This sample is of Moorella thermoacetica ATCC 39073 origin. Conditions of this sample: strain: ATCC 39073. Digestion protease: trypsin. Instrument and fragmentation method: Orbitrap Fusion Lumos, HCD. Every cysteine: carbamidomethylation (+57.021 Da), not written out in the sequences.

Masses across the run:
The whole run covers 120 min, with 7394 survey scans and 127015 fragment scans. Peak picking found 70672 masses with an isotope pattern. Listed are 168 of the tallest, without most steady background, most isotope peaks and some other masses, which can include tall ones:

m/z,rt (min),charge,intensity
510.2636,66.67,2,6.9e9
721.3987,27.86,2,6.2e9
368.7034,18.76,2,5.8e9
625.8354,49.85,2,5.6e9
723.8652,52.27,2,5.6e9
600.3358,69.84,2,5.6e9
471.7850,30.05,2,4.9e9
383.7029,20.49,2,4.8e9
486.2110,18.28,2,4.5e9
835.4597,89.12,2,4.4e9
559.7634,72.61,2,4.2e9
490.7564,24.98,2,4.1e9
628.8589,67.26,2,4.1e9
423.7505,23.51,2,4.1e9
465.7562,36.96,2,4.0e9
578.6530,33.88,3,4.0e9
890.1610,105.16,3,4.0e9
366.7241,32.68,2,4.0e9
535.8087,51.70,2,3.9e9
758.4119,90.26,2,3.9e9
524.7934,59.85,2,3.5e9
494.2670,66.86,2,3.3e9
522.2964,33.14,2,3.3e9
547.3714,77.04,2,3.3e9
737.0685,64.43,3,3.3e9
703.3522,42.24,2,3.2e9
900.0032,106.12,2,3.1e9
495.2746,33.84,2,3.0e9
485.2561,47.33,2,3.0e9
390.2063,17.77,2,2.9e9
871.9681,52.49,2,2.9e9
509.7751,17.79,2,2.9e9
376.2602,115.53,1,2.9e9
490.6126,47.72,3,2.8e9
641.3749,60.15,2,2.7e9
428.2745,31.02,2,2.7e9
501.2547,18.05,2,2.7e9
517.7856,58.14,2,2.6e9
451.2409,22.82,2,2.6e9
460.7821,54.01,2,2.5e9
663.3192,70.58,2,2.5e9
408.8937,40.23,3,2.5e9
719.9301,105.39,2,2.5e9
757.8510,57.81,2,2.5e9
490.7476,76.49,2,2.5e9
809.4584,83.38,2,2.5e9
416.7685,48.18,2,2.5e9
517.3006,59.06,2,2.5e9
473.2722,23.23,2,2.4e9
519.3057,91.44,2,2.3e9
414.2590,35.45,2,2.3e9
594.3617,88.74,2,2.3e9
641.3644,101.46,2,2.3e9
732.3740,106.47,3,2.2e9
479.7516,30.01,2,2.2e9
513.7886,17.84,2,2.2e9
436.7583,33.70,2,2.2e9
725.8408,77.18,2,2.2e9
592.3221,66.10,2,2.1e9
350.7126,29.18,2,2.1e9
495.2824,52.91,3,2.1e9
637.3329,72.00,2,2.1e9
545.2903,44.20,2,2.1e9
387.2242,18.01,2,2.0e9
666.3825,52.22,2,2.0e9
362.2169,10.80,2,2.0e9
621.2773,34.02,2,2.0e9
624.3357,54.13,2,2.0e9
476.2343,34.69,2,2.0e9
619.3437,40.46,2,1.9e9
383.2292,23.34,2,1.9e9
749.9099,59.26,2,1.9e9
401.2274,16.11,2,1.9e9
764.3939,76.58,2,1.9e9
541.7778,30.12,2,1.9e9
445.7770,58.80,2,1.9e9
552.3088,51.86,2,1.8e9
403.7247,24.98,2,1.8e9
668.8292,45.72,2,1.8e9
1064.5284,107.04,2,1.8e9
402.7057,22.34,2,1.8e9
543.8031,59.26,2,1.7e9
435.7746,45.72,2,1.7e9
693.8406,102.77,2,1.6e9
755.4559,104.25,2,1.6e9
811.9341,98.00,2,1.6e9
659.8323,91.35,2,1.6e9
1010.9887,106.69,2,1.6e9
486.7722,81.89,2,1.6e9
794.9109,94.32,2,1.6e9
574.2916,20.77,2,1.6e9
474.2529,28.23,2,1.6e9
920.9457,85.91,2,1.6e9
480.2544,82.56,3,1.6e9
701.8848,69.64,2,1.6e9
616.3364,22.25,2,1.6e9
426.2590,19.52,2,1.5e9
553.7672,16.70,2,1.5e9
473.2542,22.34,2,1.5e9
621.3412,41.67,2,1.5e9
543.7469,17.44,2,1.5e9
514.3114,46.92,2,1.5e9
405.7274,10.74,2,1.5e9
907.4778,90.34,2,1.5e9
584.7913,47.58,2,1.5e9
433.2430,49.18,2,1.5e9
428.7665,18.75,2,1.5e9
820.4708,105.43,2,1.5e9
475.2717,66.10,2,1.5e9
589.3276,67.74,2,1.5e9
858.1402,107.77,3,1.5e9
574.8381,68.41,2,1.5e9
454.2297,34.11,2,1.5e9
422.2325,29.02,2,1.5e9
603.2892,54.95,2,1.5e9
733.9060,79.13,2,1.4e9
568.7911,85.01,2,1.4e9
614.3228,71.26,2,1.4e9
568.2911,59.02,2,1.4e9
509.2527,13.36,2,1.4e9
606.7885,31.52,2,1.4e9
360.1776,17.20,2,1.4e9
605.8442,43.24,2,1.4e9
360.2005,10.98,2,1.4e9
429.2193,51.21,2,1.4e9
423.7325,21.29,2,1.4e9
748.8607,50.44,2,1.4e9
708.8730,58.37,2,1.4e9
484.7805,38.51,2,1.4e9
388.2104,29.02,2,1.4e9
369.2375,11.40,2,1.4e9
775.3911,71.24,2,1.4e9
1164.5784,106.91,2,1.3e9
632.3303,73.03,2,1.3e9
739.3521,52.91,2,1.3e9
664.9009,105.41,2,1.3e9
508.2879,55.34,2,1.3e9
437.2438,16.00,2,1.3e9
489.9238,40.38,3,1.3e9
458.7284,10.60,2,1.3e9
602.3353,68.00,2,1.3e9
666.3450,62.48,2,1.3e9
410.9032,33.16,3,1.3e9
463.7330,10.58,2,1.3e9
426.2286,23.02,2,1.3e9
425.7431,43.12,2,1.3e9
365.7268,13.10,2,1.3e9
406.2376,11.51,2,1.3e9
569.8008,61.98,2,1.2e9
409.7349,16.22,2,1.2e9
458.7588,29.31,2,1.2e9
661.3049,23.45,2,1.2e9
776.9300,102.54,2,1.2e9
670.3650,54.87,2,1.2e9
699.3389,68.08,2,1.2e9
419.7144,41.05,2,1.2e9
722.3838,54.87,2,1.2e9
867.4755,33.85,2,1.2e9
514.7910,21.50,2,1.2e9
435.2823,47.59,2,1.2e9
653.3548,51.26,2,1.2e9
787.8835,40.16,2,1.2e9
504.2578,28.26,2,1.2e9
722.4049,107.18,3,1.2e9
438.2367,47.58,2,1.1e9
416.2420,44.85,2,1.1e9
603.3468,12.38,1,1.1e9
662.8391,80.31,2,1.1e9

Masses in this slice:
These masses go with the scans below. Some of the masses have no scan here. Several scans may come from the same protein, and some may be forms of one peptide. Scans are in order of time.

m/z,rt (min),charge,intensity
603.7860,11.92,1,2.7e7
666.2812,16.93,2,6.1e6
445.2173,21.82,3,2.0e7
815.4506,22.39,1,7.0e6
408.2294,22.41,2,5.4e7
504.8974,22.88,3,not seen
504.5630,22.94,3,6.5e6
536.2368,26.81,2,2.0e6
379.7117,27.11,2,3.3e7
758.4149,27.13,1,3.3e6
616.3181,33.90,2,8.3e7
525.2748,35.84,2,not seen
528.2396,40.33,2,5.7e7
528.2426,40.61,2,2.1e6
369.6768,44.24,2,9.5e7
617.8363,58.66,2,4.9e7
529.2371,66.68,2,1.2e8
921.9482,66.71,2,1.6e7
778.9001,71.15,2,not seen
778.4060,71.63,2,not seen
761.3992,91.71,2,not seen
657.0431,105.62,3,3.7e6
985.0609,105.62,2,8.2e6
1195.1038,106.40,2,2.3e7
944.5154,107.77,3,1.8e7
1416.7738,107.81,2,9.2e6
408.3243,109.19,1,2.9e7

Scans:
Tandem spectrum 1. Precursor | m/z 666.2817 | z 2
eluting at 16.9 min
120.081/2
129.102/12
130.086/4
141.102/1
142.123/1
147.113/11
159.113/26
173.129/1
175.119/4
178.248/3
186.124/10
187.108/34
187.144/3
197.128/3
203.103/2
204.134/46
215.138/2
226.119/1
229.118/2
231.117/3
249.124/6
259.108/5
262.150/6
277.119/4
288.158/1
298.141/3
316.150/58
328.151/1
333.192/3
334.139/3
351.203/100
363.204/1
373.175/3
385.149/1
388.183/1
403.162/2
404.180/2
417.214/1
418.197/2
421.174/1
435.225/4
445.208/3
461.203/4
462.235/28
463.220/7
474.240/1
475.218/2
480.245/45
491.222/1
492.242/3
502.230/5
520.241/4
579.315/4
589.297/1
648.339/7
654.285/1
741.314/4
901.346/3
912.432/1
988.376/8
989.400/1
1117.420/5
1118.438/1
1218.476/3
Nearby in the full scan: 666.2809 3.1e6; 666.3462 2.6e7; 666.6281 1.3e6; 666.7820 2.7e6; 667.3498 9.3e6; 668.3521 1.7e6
Peaks accounted for: 175.119 -> y1+ +R | 262.150 -> y2+ +S | 491.222 -> y4+ +ND | 654.285 -> y5+ +Y | 741.314 -> y6+ +S | 901.346 -> y7+ +C | 988.376 -> y8+ +S | 1117.420 -> y9+ +E | 1218.476 -> y10+ +T | 215.138 -> b2+ +IT | 197.128 -> b2-H2O+ | 187.144 -> a2+
Best match: ITESCSYNDSR
Assignment confidence: probable
Close rivals: none
Source protein: Peptidase U62, modulator of DNA gyrase (Moth_1541, Q2RI89)

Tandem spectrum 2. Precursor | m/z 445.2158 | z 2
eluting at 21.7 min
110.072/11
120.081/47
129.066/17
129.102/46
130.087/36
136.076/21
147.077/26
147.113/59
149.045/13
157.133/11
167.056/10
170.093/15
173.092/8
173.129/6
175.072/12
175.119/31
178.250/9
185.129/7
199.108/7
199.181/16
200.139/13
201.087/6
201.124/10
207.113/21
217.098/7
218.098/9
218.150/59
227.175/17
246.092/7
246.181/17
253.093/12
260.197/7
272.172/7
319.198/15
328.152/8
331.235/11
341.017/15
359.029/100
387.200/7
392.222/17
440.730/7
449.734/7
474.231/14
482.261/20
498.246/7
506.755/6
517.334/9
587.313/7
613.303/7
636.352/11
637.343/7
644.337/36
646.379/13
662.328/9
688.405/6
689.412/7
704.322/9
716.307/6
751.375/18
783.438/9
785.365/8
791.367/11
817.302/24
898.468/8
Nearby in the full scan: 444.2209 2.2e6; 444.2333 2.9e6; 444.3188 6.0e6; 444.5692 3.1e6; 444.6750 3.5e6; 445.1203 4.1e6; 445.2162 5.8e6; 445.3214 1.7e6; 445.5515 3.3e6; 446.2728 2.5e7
Peaks accounted for: 175.119 -> y1+ +R | 387.200 -> y3+ +PD | 474.231 -> y4+ +S | 587.313 -> y5+ +L | 644.337 -> y6+ +G | 246.092 -> b2+ +NM | 218.098 -> a2+
Best match: NMGLSPDR
Assignment confidence: probable
Close rivals: none
Source protein: ABC transporter related protein (Moth_2428, Q2RFS9)
Likely also present: SSFNDHEGTLVK (3+), giving 147.113 -> y1+ | 175.072 -> b2+ | 246.181 -> y2+ | 517.334 -> y5+ | 646.379 -> y6+ | 783.438 -> y7+ | 898.468 -> y8+

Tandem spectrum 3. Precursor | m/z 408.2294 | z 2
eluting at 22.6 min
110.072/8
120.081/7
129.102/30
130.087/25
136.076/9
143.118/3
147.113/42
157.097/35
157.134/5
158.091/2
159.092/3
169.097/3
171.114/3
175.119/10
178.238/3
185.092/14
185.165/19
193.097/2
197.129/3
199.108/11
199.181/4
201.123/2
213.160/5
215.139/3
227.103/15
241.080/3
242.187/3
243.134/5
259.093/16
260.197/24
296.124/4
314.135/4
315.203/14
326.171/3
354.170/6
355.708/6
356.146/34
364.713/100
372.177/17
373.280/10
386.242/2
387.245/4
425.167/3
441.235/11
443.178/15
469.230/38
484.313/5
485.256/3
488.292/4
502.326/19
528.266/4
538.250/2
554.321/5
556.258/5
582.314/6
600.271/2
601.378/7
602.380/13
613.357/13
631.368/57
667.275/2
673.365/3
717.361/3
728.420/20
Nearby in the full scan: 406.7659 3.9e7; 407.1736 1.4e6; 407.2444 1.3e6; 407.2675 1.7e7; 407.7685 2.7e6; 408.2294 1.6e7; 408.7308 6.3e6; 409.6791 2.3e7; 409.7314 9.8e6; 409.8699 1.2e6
Peaks accounted for: 147.113 -> y1+ +K | 260.197 -> y2+ +I | 373.280 -> y3+ +I | 502.326 -> y4+ +E | 631.368 -> y5+ +E | 728.420 -> y6+ +P | 364.713 -> y6++ | 185.092 -> b2+ +SP | 314.135 -> b3+ +E | 443.178 -> b4+ +E | 556.258 -> b5+ +I | 129.102 -> y1-H2O+ | 130.087 -> y1-NH3+ | 242.187 -> y2-H2O+ | 484.313 -> y4-H2O+ | 613.357 -> y5-H2O+ | 355.708 -> y6-H2O++ | 296.124 -> b3-H2O+ | 425.167 -> b4-H2O+ | 538.250 -> b5-H2O+ | 157.097 -> a2+ | 528.266 -> a5+ | 199.108 -> PE-CO internal | 215.139 -> EI-CO internal | 227.103 -> PE internal | 241.080 -> EE-H2O internal | 243.134 -> EI internal | 259.093 -> EE internal | 356.146 -> PEE internal | 372.177 -> EEI internal | 469.230 -> PEEI internal | 582.314 -> PEEII internal
Best match: SPEEIIK
Assignment confidence: confident
Close rivals: none
Source protein: Peptidase U62, modulator of DNA gyrase (Moth_1541, Q2RI89)

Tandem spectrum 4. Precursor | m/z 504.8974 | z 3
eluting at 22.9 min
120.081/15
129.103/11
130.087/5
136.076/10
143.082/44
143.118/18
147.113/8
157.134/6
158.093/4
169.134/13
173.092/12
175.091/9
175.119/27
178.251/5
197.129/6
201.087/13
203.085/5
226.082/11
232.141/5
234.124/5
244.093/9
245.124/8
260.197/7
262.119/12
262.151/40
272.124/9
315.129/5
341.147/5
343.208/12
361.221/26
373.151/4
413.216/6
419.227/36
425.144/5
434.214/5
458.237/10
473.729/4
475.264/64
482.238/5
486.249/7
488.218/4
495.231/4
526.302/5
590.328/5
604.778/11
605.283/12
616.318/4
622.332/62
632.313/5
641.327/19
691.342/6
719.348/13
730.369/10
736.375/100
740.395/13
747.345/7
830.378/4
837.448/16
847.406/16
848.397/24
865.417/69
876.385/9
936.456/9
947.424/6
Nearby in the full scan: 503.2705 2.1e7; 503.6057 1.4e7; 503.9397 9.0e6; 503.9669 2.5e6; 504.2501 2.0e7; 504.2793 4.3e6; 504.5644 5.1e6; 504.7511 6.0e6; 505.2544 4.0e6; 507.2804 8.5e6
Peaks accounted for: 175.119 -> y1+ +R | 343.208 -> y3+ +PA | 616.318 -> y5+ +CL | 730.369 -> y6+ +N | 434.214 -> y7++ +H | 604.778 -> y10++ +PDE | 203.085 -> b2+ +MA | 158.093 -> y1-NH3+ | 175.091 -> a2+ | 605.283 -> y10++ M+1
Best match: MATPDEHNCLPAR selected as M+1
Assignment confidence: probable
Close rivals: none
Source protein: Peptidase U62, modulator of DNA gyrase (Moth_1541, Q2RI89)

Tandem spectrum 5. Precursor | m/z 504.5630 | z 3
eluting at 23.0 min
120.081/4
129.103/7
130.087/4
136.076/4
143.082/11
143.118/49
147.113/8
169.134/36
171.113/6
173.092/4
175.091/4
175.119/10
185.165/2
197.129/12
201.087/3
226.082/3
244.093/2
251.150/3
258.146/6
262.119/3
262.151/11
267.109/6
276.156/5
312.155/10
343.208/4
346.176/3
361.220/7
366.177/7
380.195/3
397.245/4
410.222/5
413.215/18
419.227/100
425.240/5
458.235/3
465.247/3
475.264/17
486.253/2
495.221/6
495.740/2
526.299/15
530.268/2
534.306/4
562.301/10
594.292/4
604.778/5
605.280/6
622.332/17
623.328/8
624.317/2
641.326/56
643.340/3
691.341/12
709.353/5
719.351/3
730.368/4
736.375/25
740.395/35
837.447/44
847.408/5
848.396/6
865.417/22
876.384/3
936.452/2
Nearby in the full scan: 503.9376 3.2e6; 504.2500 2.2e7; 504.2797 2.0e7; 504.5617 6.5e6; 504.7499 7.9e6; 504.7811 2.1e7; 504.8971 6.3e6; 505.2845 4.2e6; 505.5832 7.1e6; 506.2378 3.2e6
Peaks accounted for: 175.119 -> y1+ +R | 343.208 -> y3+ +PA | 730.368 -> y6+ +NCL | 604.778 -> y10++ | 175.091 -> a2+ | 605.280 -> y10++ M+1
Best match: MATPDEHNCLPAR
Assignment confidence: probable
Close rivals: none
Source protein: Peptidase U62, modulator of DNA gyrase (Moth_1541, Q2RI89)
Likely also present: AAENFNVSR (2+), giving 143.082 -> b2+ | 262.151 -> y2+ | 361.220 -> y3+ | 475.264 -> y4+ | 622.332 -> y5+ | 736.375 -> y6+ | 865.417 -> y7+ | 936.452 -> y8+

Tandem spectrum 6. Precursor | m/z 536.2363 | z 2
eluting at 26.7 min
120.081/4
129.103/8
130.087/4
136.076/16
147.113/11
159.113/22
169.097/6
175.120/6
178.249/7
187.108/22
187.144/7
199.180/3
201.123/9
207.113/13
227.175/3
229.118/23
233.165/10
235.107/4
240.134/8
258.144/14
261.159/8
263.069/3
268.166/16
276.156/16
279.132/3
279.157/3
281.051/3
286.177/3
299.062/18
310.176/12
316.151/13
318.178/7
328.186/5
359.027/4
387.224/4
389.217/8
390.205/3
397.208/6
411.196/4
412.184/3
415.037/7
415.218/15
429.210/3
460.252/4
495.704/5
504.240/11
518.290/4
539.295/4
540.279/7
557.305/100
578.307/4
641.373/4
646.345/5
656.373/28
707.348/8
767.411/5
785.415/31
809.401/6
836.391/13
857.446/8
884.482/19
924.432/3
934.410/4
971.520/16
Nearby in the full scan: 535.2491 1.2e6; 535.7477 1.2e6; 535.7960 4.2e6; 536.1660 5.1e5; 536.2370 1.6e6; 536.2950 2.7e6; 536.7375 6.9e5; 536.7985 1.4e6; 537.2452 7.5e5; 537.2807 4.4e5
Peaks accounted for: 147.113 -> y1+ +K | 276.156 -> y2+ +E | 518.290 -> y4+ +EL | 646.345 -> y5+ +Q | 809.401 -> y6+ +Y | 924.432 -> y7+ +D | 263.069 -> b2+ +M[+15.9949]D | 129.103 -> y1-H2O+ | 130.087 -> y1-NH3+ | 258.144 -> y2-H2O+ | 504.240 -> parent-CH4SO++ | 136.076 -> immonium Y
Best match: M[+15.9949]DYQELEK
Assignment confidence: probable
Close rivals: none
Source protein: Peptidase U62, modulator of DNA gyrase (Moth_1541, Q2RI89)
Likely also present: VSVEVPAAGNK (2+), giving 187.108 -> b2+ | 286.177 -> b3+ | 318.178 -> y3+ | 389.217 -> y4+ | 415.218 -> b4+ | 460.252 -> y5+ | 557.305 -> y6+ | 656.373 -> y7+ | 785.415 -> y8+ | 884.482 -> y9+ | 971.520 -> y10+

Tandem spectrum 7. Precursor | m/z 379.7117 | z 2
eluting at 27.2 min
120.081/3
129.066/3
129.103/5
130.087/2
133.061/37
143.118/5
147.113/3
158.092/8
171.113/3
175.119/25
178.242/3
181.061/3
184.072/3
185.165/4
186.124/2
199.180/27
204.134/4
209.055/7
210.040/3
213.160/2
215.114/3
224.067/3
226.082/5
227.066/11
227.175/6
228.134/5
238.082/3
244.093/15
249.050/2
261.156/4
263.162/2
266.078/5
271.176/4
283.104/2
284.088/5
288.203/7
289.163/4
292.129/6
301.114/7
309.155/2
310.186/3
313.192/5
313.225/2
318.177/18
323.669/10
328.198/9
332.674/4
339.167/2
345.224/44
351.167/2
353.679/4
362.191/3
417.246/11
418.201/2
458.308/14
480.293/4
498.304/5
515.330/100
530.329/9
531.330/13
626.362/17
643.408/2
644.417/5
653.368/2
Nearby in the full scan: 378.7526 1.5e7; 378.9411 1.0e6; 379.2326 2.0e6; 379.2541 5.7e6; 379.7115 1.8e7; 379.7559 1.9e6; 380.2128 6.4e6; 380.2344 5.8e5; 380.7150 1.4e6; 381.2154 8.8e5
Peaks accounted for: 175.119 -> y1+ +R | 288.203 -> y2+ +L | 345.224 -> y3+ +G | 458.308 -> y4+ +L | 515.330 -> y5+ +G | 244.093 -> b2+ +DQ | 301.114 -> b3+ +G | 158.092 -> y1-NH3+ | 271.176 -> y2-NH3+ | 328.198 -> y3-NH3+ | 498.304 -> y5-NH3+ | 626.362 -> y6-NH3+ | 226.082 -> b2-H2O+ | 227.066 -> b2-NH3+ | 283.104 -> b3-H2O+ | 284.088 -> b3-NH3+ | 143.118 -> GL-CO internal | 171.113 -> GL internal | 228.134 -> GLG internal
Best match: DQGLGLR
Assignment confidence: confident
Close rivals: none
Source protein: Peptidase U62, modulator of DNA gyrase (Moth_1541, Q2RI89)
Likely also present: IIIVGGGK (2+), giving 147.113 -> y1+ | 204.134 -> y2+ | 227.175 -> b2+ | 261.156 -> y3+ | 318.177 -> y4+ | 417.246 -> y5+ | 530.329 -> y6+

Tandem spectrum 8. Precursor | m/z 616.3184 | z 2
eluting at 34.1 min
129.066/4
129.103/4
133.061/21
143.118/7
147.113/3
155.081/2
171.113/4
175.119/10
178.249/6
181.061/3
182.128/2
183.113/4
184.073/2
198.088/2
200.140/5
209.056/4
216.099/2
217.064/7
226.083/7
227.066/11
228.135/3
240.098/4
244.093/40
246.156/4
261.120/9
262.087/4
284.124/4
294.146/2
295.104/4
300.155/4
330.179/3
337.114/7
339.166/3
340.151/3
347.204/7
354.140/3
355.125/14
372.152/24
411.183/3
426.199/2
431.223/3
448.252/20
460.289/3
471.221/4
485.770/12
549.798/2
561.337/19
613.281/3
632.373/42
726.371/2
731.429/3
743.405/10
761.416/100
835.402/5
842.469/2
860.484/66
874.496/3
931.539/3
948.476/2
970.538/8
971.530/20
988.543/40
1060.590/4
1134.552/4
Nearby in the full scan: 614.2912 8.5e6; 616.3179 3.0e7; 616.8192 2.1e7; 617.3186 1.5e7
Peaks accounted for: 175.119 -> y1+ +R | 246.156 -> y2+ +A | 347.204 -> y3+ +T | 448.252 -> y4+ +T | 561.337 -> y5+ +L | 632.373 -> y6+ +A | 761.416 -> y7+ +E | 860.484 -> y8+ +V | 988.543 -> y9+ +Q | 244.093 -> b2+ +DQ | 372.152 -> b3+ +Q | 471.221 -> b4+ +V | 330.179 -> y3-NH3+ | 431.223 -> y4-NH3+ | 743.405 -> y7-H2O+ | 842.469 -> y8-H2O+ | 970.538 -> y9-H2O+ | 485.770 -> y9-H2O++ | 549.798 -> y10-H2O++ | 226.083 -> b2-H2O+ | 227.066 -> b2-NH3+ | 354.140 -> b3-H2O+ | 355.125 -> b3-NH3+ | 216.099 -> a2+ | 200.140 -> QV-CO internal | 228.135 -> QV internal | 300.155 -> VEA internal
Best match: DQQVEALTTAR
Assignment confidence: confident
Close rivals: none
Source protein: Peptidase U62, modulator of DNA gyrase (Moth_1541, Q2RI89)

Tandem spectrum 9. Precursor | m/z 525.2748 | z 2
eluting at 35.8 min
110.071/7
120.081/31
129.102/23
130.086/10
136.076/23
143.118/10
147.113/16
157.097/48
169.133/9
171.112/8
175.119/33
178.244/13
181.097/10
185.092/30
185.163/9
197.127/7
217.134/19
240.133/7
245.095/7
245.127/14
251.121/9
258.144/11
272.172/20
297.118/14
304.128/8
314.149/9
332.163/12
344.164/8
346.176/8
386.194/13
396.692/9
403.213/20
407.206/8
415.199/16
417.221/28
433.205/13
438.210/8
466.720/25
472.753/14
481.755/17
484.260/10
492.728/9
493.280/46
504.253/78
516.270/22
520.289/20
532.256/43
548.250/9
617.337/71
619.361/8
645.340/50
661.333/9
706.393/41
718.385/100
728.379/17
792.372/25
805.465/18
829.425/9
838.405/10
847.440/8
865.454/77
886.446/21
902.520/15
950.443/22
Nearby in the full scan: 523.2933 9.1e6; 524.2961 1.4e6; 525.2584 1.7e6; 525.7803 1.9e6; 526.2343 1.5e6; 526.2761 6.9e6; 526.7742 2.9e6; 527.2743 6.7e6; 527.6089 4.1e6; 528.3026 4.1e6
Peaks accounted for: 175.119 -> y1+ +R | 417.221 -> y4+ +GGQ | 504.253 -> y5+ +S | 617.337 -> y6+ +L | 718.385 -> y7+ +T | 865.454 -> y8+ +F | 481.755 -> y9++ +P | 185.092 -> b2+ +SP | 332.163 -> b3+ +F | 433.205 -> b4+ +T | 847.440 -> y8-H2O+ | 472.753 -> y9-H2O++ | 314.149 -> b3-H2O+ | 415.199 -> b4-H2O+ | 157.097 -> a2+ | 516.270 -> parent-H2O++ | 217.134 -> PF-CO internal | 245.127 -> PF internal | 346.176 -> PFT internal | 120.081 -> immonium F
Best match: SPFTLSGGQR
Assignment confidence: confident
Close rivals: none
Source protein: ABC transporter related protein (Moth_2428, Q2RFS9)
Likely also present: VGTM[+15.9949]IEMPR (2+), giving 258.144 -> b3+ | 272.172 -> y2+ | 403.213 -> y3+ | 532.256 -> y4+ | 645.340 -> y5+ | 792.372 -> y6+ | 950.443 -> y8+

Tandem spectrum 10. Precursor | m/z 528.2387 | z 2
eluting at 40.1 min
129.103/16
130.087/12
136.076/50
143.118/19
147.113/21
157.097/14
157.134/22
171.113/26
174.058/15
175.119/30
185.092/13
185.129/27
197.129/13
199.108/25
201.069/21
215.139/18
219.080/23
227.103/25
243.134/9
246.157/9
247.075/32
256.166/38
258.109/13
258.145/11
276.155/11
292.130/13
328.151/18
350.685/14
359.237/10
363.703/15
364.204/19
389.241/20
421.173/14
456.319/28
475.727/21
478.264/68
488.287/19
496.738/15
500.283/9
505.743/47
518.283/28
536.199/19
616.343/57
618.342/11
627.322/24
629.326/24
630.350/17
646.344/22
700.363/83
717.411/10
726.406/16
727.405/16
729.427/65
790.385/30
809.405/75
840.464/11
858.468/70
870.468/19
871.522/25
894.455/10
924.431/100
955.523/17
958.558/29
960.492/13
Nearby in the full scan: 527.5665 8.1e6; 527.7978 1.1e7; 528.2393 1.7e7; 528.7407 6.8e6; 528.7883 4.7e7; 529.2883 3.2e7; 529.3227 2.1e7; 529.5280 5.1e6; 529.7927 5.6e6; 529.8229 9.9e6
Relative to scan 6, the neutral mass is about 16.00 Da lighter. Recurring here: that scan's y1+, y2+, y4+, y5+, y6+ and y7+. Shifted by that mass: that scan's b2+ to 247.075.
Peaks accounted for: 147.113 -> y1+ +K | 276.155 -> y2+ +E | 389.241 -> y3+ +L | 518.283 -> y4+ +E | 646.344 -> y5+ +Q | 809.405 -> y6+ +Y | 924.431 -> y7+ +D | 247.075 -> b2+ +MD | 129.103 -> y1-H2O+ | 130.087 -> y1-NH3+ | 258.145 -> y2-H2O+ | 219.080 -> a2+ | 421.173 -> YQE internal | 536.199 -> DYQE internal | 136.076 -> immonium Y
Best match: MDYQELEK
Assignment confidence: confident
Close rivals: none
Source protein: Peptidase U62, modulator of DNA gyrase (Moth_1541, Q2RI89)
Likely also present: TPEIQELAR (2+), giving 175.119 -> y1+ | 199.108 -> b2+ | 246.157 -> y2+ | 328.151 -> b3+ | 488.287 -> y4+ | 616.343 -> y5+ | 729.427 -> y6+ | 858.468 -> y7+ | 955.523 -> y8+

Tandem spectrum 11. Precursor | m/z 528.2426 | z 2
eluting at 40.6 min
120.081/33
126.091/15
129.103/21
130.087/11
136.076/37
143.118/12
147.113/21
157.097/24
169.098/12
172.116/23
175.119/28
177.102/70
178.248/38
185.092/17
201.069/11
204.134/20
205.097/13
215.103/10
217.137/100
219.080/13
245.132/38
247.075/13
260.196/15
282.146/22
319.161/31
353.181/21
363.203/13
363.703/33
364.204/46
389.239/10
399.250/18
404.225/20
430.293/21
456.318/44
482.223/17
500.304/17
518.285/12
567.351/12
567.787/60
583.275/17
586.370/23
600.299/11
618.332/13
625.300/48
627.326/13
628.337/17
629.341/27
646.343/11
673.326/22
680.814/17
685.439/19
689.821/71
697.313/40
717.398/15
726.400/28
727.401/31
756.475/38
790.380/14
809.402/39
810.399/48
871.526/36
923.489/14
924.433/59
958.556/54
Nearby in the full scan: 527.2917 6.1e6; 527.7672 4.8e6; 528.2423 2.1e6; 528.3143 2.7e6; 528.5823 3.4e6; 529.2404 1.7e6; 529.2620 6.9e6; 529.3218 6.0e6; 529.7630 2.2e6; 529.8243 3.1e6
Same precursor as scan 10 and at about the same time. Shared peaks include scan 10's b2+, y1+, y3+, y4+, y5+, y6+ and y7+.
Peaks accounted for: 147.113 -> y1+ +K | 389.239 -> y3+ +LE | 518.285 -> y4+ +E | 646.343 -> y5+ +Q | 809.402 -> y6+ +Y | 924.433 -> y7+ +D | 247.075 -> b2+ +MD | 129.103 -> y1-H2O+ | 130.087 -> y1-NH3+ | 628.337 -> y5-H2O+ | 219.080 -> a2+ | 136.076 -> immonium Y
Best match: MDYQELEK
Assignment confidence: probable
Close rivals: none
Source protein: Peptidase U62, modulator of DNA gyrase (Moth_1541, Q2RI89)

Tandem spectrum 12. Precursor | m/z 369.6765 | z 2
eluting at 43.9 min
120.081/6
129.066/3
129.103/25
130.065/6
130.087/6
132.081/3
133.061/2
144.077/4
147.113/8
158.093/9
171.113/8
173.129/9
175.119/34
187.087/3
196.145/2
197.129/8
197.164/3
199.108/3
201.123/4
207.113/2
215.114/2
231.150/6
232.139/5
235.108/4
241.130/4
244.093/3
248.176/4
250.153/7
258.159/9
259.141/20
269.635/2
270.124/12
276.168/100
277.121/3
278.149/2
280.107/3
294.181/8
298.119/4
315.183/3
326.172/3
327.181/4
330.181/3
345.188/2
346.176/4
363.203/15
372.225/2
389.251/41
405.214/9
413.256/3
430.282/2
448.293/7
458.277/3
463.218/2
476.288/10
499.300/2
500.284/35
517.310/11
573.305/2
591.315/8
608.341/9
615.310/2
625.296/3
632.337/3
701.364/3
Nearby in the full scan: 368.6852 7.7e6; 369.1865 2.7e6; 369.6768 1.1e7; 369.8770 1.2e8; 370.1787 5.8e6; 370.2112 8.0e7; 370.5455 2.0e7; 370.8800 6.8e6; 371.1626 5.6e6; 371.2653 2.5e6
Peaks accounted for: nothing assigned
Best match: unknown
Part of the spectrum fits: KFSLDQITR (3+), giving 175.119 -> y1+ | 276.168 -> y2+ | 363.203 -> b3+ | 389.251 -> y3+ | 476.288 -> b4+ | 517.310 -> y4+ | 591.315 -> b5+ | 632.337 -> y5+

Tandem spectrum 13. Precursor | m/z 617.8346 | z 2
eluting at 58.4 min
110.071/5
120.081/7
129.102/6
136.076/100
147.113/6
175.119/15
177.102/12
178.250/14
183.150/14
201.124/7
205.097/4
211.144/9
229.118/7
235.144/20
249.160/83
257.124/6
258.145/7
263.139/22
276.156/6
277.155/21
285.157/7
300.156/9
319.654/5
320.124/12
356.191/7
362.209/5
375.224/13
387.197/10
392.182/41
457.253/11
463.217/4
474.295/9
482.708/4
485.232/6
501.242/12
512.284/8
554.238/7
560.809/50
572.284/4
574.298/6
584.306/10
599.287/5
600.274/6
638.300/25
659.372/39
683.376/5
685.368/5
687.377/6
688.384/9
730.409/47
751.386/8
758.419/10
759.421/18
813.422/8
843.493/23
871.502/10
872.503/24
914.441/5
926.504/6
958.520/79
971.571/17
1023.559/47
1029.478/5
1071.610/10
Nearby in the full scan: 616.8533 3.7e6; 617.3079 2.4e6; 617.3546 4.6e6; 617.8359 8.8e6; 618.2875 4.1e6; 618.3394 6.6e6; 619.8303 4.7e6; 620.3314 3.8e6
Peaks accounted for: 147.113 -> y1+ +K | 276.156 -> y2+ +E | 375.224 -> y3+ +V | 474.295 -> y4+ +V | 659.372 -> y6+ +GQ | 730.409 -> y7+ +A | 843.493 -> y8+ +L | 958.520 -> y9+ +D | 1071.610 -> y10+ +L | 277.155 -> b2+ +YL | 392.182 -> b3+ +D | 129.102 -> y1-H2O+ | 258.145 -> y2-H2O+ | 249.160 -> a2+ | 201.124 -> LD-CO internal | 229.118 -> LD internal | 257.124 -> AGQ internal | 285.157 -> GQV internal | 300.156 -> DLA internal | 356.191 -> AGQV internal | 136.076 -> immonium Y
Best match: YLDLAGQVVEK
Assignment confidence: probable
Close rivals: none
Source protein: Peptidase U62, modulator of DNA gyrase (Moth_1541, Q2RI89)
Likely also present: VYVLAINTSPR (2+), giving 175.119 -> y1+ | 263.139 -> b2+ | 362.209 -> b3+ | 574.298 -> y5+ | 687.377 -> y6+ | 758.419 -> y7+ | 871.502 -> y8+

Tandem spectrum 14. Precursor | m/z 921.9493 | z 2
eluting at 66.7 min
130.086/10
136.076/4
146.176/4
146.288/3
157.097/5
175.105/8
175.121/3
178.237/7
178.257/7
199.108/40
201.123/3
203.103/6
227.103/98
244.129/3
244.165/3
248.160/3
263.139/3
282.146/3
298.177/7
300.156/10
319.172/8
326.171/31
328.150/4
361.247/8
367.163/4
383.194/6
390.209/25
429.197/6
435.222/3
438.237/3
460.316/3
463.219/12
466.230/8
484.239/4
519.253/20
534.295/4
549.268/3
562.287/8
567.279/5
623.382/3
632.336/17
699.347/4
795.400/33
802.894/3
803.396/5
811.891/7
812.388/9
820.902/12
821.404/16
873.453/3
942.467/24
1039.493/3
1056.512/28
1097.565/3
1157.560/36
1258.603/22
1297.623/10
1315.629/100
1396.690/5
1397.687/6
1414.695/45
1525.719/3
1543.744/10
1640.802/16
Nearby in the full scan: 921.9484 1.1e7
Peaks accounted for: 175.121 -> y1+ +R | 319.172 -> y3+ +GS | 390.209 -> y4+ +A | 519.253 -> y5+ +E | 632.336 -> y6+ +I | 795.400 -> y7+ +Y | 942.467 -> y8+ +F | 1056.512 -> y9+ +N | 1157.560 -> y10+ +T | 1258.603 -> y11+ +T | 1315.629 -> y12+ +G | 1414.695 -> y13+ +V | 1543.744 -> y14+ +E | 1640.802 -> y15+ +P | 820.902 -> y15++ | 203.103 -> b2+ +TT | 300.156 -> b3+ +P | 429.197 -> b4+ +E | 463.219 -> y8-NH3++ | 1039.493 -> y9-NH3+ | 1297.623 -> y12-H2O+ | 1396.690 -> y13-H2O+ | 1397.687 -> y13-NH3+ | 699.347 -> y13-NH3++ | 1525.719 -> y14-H2O+ | 811.891 -> y15-H2O++ | 812.388 -> y15-NH3++ | 282.146 -> b3-H2O+ | 567.279 -> b6-H2O+ | 175.105 -> a2+ | 157.097 -> VG internal | 199.108 -> TP internal | 227.103 -> PE internal | 326.171 -> PEV internal | 328.150 -> TPE internal | 383.194 -> PEVG internal | 484.239 -> PEVGT internal | 136.076 -> immonium Y | 821.404 -> y15++ M+1
Best match: TTPEVGTTNFYIEAGSR
Assignment confidence: confident
Close rivals: none
Source protein: Peptidase U62, modulator of DNA gyrase (Moth_1541, Q2RI89)

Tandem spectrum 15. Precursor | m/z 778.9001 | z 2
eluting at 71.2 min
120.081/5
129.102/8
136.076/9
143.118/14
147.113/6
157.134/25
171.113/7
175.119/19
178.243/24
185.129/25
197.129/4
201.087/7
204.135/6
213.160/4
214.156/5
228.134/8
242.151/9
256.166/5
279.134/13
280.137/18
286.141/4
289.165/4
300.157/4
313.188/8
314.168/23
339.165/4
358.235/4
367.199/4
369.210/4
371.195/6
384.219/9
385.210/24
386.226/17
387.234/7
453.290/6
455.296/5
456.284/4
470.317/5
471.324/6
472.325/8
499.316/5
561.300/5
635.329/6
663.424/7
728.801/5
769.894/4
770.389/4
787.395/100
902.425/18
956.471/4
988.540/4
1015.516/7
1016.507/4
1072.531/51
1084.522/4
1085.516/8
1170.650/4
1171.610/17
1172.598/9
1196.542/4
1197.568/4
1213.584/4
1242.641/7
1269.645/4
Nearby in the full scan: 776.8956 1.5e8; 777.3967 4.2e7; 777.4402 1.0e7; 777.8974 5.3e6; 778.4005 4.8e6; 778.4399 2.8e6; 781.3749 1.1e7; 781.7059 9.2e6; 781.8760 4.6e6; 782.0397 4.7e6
Peaks accounted for: 175.119 -> y1+ +R | 561.300 -> y5+ | 787.395 -> y7+ +PE | 902.425 -> y8+ +D | 1015.516 -> y9+ +L | 1072.531 -> y10+ +G | 1171.610 -> y11+ +V | 1242.641 -> y12+ +A | 185.129 -> b2+ +AL | 314.168 -> b3+ +E | 385.210 -> b4+ +A | 367.199 -> b4-H2O+ | 157.134 -> a2+ | 769.894 -> parent-NH3++ | 143.118 -> AV-CO internal | 171.113 -> AV internal | 201.087 -> EA internal | 228.134 -> AVG internal | 286.141 -> GLD internal | 300.157 -> EAV internal | 770.389 -> parent-NH3++ M+1
Best match: ALEAVGLDPETIGDR selected as M+1
Assignment confidence: confident
Close rivals: none
Source protein: ABC transporter related protein (Moth_2428, Q2RFS9)

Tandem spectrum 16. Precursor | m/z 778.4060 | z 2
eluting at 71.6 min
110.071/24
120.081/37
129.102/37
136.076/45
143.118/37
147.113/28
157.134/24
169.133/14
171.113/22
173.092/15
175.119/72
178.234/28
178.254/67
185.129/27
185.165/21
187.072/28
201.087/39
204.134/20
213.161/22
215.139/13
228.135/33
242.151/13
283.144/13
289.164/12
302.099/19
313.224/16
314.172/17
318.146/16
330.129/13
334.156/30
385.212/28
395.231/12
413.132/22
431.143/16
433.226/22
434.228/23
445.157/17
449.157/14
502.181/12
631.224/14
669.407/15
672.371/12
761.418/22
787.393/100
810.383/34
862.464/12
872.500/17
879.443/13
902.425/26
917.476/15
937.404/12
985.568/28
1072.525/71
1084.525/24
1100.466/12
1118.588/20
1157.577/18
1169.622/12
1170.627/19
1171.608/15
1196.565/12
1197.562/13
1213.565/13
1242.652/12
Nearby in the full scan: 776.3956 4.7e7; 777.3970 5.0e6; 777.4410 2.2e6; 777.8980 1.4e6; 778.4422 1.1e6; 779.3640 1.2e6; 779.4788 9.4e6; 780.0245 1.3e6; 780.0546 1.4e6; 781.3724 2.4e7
Peaks accounted for: 175.119 -> y1+ +R | 787.393 -> y7+ | 902.425 -> y8+ +D | 1072.525 -> y10+ +GL | 1171.608 -> y11+ +V | 1242.652 -> y12+ +A | 185.129 -> b2+ +AL | 314.172 -> b3+ +E | 385.212 -> b4+ +A | 157.134 -> a2+ | 228.135 -> AVG internal
Best match: ALEAVGLDPETIGDR
Assignment confidence: probable
Close rivals: none
Source protein: ABC transporter related protein (Moth_2428, Q2RFS9)

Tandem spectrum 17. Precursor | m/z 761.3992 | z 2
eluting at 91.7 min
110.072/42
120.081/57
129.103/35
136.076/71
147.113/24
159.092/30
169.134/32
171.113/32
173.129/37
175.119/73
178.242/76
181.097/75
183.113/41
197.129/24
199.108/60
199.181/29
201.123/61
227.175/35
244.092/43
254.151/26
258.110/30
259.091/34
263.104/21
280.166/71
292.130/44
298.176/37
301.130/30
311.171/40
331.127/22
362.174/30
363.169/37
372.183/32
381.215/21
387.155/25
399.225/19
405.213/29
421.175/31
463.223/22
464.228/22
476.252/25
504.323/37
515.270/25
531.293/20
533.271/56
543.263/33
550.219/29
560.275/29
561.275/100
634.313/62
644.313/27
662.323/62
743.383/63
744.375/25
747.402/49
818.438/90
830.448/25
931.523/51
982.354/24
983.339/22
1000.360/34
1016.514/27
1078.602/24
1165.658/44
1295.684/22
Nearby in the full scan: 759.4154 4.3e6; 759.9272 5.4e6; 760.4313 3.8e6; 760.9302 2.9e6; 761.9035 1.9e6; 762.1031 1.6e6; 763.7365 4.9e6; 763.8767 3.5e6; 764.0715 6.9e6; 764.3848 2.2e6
Peaks accounted for: 147.113 -> y1+ +K | 405.213 -> y5+ | 476.252 -> y6+ +A | 533.271 -> y7+ +G | 634.313 -> y8+ +T | 747.402 -> y9+ +L | 818.438 -> y10+ +A | 931.523 -> y11+ +L | 1078.602 -> y12+ +F | 201.123 -> b2+ +IS | 129.103 -> y1-H2O+ | 531.293 -> y12-NH3++ | 183.113 -> b2-H2O+ | 254.151 -> b3-H2O+ | 311.171 -> b4-H2O+ | 173.129 -> a2+ | 244.092 -> AGD internal | 331.127 -> SAGD internal | 120.081 -> immonium F
Best match: ISAGDFLALTGAGGSGK
Assignment confidence: confident
Close rivals: none
Source protein: ABC transporter related protein (Moth_2428, Q2RFS9)

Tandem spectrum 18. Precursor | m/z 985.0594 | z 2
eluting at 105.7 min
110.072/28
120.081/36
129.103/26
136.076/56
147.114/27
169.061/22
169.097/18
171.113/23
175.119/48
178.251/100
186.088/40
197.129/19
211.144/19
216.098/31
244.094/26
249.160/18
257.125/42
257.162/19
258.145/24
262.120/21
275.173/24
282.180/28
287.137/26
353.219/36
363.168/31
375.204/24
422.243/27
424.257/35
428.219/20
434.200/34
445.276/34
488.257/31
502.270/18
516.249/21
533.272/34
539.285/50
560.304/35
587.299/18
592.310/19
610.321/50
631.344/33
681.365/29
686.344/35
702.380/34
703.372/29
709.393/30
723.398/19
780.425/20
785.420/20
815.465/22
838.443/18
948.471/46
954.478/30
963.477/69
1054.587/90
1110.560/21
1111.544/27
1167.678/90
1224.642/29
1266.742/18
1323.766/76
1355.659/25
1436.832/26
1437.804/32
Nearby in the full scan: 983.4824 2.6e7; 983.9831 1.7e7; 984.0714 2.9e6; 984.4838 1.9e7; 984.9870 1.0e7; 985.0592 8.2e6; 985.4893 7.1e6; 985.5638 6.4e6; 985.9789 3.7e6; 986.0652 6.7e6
Peaks accounted for: 147.114 -> y1+ +K | 275.173 -> y2+ +Q | 445.276 -> y4+ +AV | 560.304 -> y5+ +D | 631.344 -> y6+ +A | 702.380 -> y7+ +A | 815.465 -> y8+ +L | 1054.587 -> y11+ +APA | 1167.678 -> y12+ +I | 1266.742 -> y13+ +V | 1323.766 -> y14+ +G | 1436.832 -> y15+ +L | 171.113 -> b2+ +VA | 533.272 -> b5+ +TNF | 703.372 -> b7+ +LG | 129.103 -> y1-H2O+ | 257.162 -> y2-H2O+ | 258.145 -> y2-NH3+ | 516.249 -> b5-NH3+ | 686.344 -> b7-NH3+ | 785.420 -> b8-NH3+ | 282.180 -> IAP internal | 287.137 -> ATN internal | 353.219 -> IAPA internal | 363.168 -> TNF internal | 375.204 -> NFL internal | 424.257 -> PALAA internal | 539.285 -> PALAAD internal | 120.081 -> immonium F
Best match: VATNFLGVIAPALAADAVQK
Assignment confidence: confident
Close rivals: none
Source protein: Peptidase U62, modulator of DNA gyrase (Moth_1541, Q2RI89)

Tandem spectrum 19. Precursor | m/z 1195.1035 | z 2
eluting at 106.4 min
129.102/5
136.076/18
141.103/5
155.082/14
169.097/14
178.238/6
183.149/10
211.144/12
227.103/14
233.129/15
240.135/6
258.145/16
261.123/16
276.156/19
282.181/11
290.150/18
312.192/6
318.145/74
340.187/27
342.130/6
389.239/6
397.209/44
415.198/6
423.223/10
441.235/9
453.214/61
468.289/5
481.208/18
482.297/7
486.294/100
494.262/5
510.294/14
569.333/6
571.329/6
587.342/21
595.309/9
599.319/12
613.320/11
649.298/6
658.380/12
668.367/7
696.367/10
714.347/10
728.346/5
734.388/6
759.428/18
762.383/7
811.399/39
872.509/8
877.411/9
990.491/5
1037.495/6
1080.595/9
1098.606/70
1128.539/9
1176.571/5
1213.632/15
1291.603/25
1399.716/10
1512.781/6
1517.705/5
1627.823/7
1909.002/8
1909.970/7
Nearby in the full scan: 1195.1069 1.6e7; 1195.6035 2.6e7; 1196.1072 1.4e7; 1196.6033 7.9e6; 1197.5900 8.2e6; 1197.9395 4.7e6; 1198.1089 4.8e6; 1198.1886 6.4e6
Peaks accounted for: 276.156 -> y2+ +EK | 389.239 -> y3+ +L | 486.294 -> y4+ +P | 587.342 -> y5+ +T | 658.380 -> y6+ +A | 759.428 -> y7+ +T | 872.509 -> y8+ +I | 1098.606 -> y10+ +PE | 1213.632 -> y11+ +D | 1399.716 -> y12+ +W | 1512.781 -> y13+ +L | 1627.823 -> y14+ +D | 1909.002 -> y17+ +PAL | 261.123 -> b2+ +YP | 318.145 -> b3+ +G | 481.208 -> b4+ +Y | 649.298 -> b6+ +PA | 762.383 -> b7+ +L | 877.411 -> b8+ +D | 990.491 -> b9+ +L | 1176.571 -> b10+ +W | 1291.603 -> b11+ +D | 1517.705 -> b13+ +PE | 129.102 -> y1-H2O+ | 258.145 -> y2-H2O+ | 569.333 -> y5-H2O+ | 1080.595 -> y10-H2O+ | 233.129 -> a2+ | 290.150 -> a3+ | 453.214 -> a4+ | 734.388 -> a7+ | 141.103 -> PA-CO internal | 155.082 -> PG internal | 169.097 -> PA internal | 183.149 -> PL-CO internal | 211.144 -> PL internal | 227.103 -> PE internal | 282.181 -> PAL internal | 312.192 -> TPL internal | 340.187 -> PEI internal | 342.130 -> DPE internal | 397.209 -> PALD internal | 415.198 -> DLW internal | 441.235 -> PEIT internal | 510.294 -> PALDL internal | 599.319 -> PGYPAL internal | 613.320 -> PEITAT internal | 696.367 -> PALDLW internal | 136.076 -> immonium Y
Best match: YPGYPALDLWDPEITATPLEK
Assignment confidence: confident
Close rivals: none
Source protein: Peptidase U62, modulator of DNA gyrase (Moth_1541, Q2RI89)

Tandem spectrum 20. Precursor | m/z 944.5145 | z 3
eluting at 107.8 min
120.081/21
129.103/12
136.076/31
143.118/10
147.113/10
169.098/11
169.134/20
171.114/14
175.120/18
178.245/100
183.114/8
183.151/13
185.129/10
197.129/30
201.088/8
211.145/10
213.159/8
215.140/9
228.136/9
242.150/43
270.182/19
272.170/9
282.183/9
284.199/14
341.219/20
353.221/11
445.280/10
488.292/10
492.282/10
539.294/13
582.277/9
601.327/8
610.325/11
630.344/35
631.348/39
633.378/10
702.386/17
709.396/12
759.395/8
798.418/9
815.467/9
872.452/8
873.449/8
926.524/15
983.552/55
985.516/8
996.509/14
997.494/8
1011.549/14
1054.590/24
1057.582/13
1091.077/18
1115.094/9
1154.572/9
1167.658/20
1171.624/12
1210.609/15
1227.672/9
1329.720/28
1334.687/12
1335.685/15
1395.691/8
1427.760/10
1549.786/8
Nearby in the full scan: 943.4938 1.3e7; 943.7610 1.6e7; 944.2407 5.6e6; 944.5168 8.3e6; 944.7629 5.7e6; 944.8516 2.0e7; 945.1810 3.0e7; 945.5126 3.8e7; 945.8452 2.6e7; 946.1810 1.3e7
Relative to scan 18, the neutral mass is about 862.42 Da heavier. Shared peaks include scan 18's y1+, y4+, y6+, y7+, y8+, y11+ and y12+. Shifted by that mass: scan 18's b5+ to 1395.691 (b13+ here).
Peaks accounted for: 147.113 -> y1+ +K | 445.280 -> y4+ +AVQ | 631.348 -> y6+ +AD | 702.386 -> y7+ +A | 815.467 -> y8+ +L | 983.552 -> y10+ +PA | 492.282 -> y10++ | 1054.590 -> y11+ +A | 1167.658 -> y12+ +I | 242.150 -> b3+ +AAV | 341.219 -> b4+ +V | 488.292 -> b5+ +F | 1395.691 -> b13+ | 129.103 -> y1-H2O+ | 926.524 -> y19-H2O++ | 1057.582 -> y21-H2O++ | 270.182 -> AVV internal | 282.183 -> IAP internal | 284.199 -> VIA internal | 353.221 -> IAPA internal | 120.081 -> immonium F | 136.076 -> immonium Y
Best match: AAVVFDPYVATNFLGVIAPALAADAVQK
Assignment confidence: probable
Close rivals: none
Source protein: Peptidase U62, modulator of DNA gyrase (Moth_1541, Q2RI89)

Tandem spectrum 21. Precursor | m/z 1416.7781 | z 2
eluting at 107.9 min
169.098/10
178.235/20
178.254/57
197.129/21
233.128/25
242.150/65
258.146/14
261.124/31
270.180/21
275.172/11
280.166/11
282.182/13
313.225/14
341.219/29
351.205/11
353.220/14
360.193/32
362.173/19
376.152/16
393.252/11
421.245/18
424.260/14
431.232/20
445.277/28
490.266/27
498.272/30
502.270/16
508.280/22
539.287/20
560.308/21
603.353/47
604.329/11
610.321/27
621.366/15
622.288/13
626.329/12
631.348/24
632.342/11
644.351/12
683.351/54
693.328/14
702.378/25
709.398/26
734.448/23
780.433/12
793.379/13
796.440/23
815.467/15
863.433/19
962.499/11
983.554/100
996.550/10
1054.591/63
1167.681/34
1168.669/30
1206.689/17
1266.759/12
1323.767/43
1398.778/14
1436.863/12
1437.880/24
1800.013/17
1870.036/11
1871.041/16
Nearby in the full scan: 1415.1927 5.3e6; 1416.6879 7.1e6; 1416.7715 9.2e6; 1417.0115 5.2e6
Peaks accounted for: 275.172 -> y2+ +QK | 445.277 -> y4+ +AV | 560.308 -> y5+ +D | 631.348 -> y6+ +A | 702.378 -> y7+ +A | 815.467 -> y8+ +L | 983.554 -> y10+ +PA | 1054.591 -> y11+ +A | 1167.681 -> y12+ +I | 1266.759 -> y13+ +V | 1323.767 -> y14+ +G | 1436.863 -> y15+ +L | 1870.036 -> y19+ | 242.150 -> b3+ +AAV | 341.219 -> b4+ +V | 863.433 -> b8+ | 962.499 -> b9+ +V | 258.146 -> y2-NH3+ | 313.225 -> a4+ | 270.180 -> AVV internal | 282.182 -> IAP internal | 353.220 -> IAPA internal | 360.193 -> PYV internal | 362.173 -> VFD internal | 376.152 -> DPY internal | 424.260 -> PALAA internal | 431.232 -> PYVA internal | 539.287 -> PALAAD internal | 1871.041 -> y19+ M+1
Best match: AAVVFDPYVATNFLGVIAPALAADAVQK selected as M+1
Assignment confidence: probable
Close rivals: AAVVFDPYVATN[+0.9840]FLGVIAPALAADAVQK (unlikely)
Source protein: Peptidase U62, modulator of DNA gyrase (Moth_1541, Q2RI89)

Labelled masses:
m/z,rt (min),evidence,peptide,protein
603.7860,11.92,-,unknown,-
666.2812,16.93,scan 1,ITESCSYNDSR,"Peptidase U62, modulator of DNA gyrase (Q2RI89)"
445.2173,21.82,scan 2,NMGLSPDR,ABC transporter related protein (Q2RFS9)
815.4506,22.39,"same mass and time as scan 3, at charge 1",SPEEIIK,"Peptidase U62, modulator of DNA gyrase (Q2RI89)"
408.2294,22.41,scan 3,SPEEIIK,"Peptidase U62, modulator of DNA gyrase (Q2RI89)"
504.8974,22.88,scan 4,MATPDEHNCLPAR selected as M+1,"Peptidase U62, modulator of DNA gyrase (Q2RI89)"
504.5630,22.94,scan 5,MATPDEHNCLPAR,"Peptidase U62, modulator of DNA gyrase (Q2RI89)"
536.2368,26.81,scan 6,M[+15.9949]DYQELEK,"Peptidase U62, modulator of DNA gyrase (Q2RI89)"
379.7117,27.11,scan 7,DQGLGLR,"Peptidase U62, modulator of DNA gyrase (Q2RI89)"
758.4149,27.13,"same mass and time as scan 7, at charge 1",DQGLGLR,"Peptidase U62, modulator of DNA gyrase (Q2RI89)"
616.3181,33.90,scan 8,DQQVEALTTAR,"Peptidase U62, modulator of DNA gyrase (Q2RI89)"
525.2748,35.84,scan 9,SPFTLSGGQR,ABC transporter related protein (Q2RFS9)
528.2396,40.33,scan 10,MDYQELEK,"Peptidase U62, modulator of DNA gyrase (Q2RI89)"
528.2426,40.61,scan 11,MDYQELEK,"Peptidase U62, modulator of DNA gyrase (Q2RI89)"
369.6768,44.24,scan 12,unknown,-
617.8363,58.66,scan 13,YLDLAGQVVEK,"Peptidase U62, modulator of DNA gyrase (Q2RI89)"
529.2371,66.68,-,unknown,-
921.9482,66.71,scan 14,TTPEVGTTNFYIEAGSR,"Peptidase U62, modulator of DNA gyrase (Q2RI89)"
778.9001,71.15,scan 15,ALEAVGLDPETIGDR selected as M+1,ABC transporter related protein (Q2RFS9)
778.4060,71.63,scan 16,ALEAVGLDPETIGDR,ABC transporter related protein (Q2RFS9)
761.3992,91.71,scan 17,ISAGDFLALTGAGGSGK,ABC transporter related protein (Q2RFS9)
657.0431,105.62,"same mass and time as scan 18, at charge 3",VATNFLGVIAPALAADAVQK,"Peptidase U62, modulator of DNA gyrase (Q2RI89)"
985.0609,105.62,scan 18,VATNFLGVIAPALAADAVQK,"Peptidase U62, modulator of DNA gyrase (Q2RI89)"
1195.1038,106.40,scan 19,YPGYPALDLWDPEITATPLEK,"Peptidase U62, modulator of DNA gyrase (Q2RI89)"
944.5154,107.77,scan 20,AAVVFDPYVATNFLGVIAPALAADAVQK,"Peptidase U62, modulator of DNA gyrase (Q2RI89)"
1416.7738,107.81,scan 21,AAVVFDPYVATNFLGVIAPALAADAVQK selected as M+1,"Peptidase U62, modulator of DNA gyrase (Q2RI89)"
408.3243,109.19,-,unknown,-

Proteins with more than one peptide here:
- Scans 1, 3, 4, 5, 6, 7, 8, 10, 11, 13, 14, 18, 19, 20 and 21: 11 peptides of Peptidase U62, modulator of DNA gyrase (Moth_1541, Q2RI89). These scans cover residues 1-8, 10-20, 44-61, 94-127, 148-158, 234-261 and 342-365 of its 450 residues.
- Scans 2, 9, 15, 16 and 17: 4 peptides of ABC transporter related protein (Moth_2428, Q2RFS9). These scans cover residues 29-45, 111-118 and 126-150 of its 283 residues.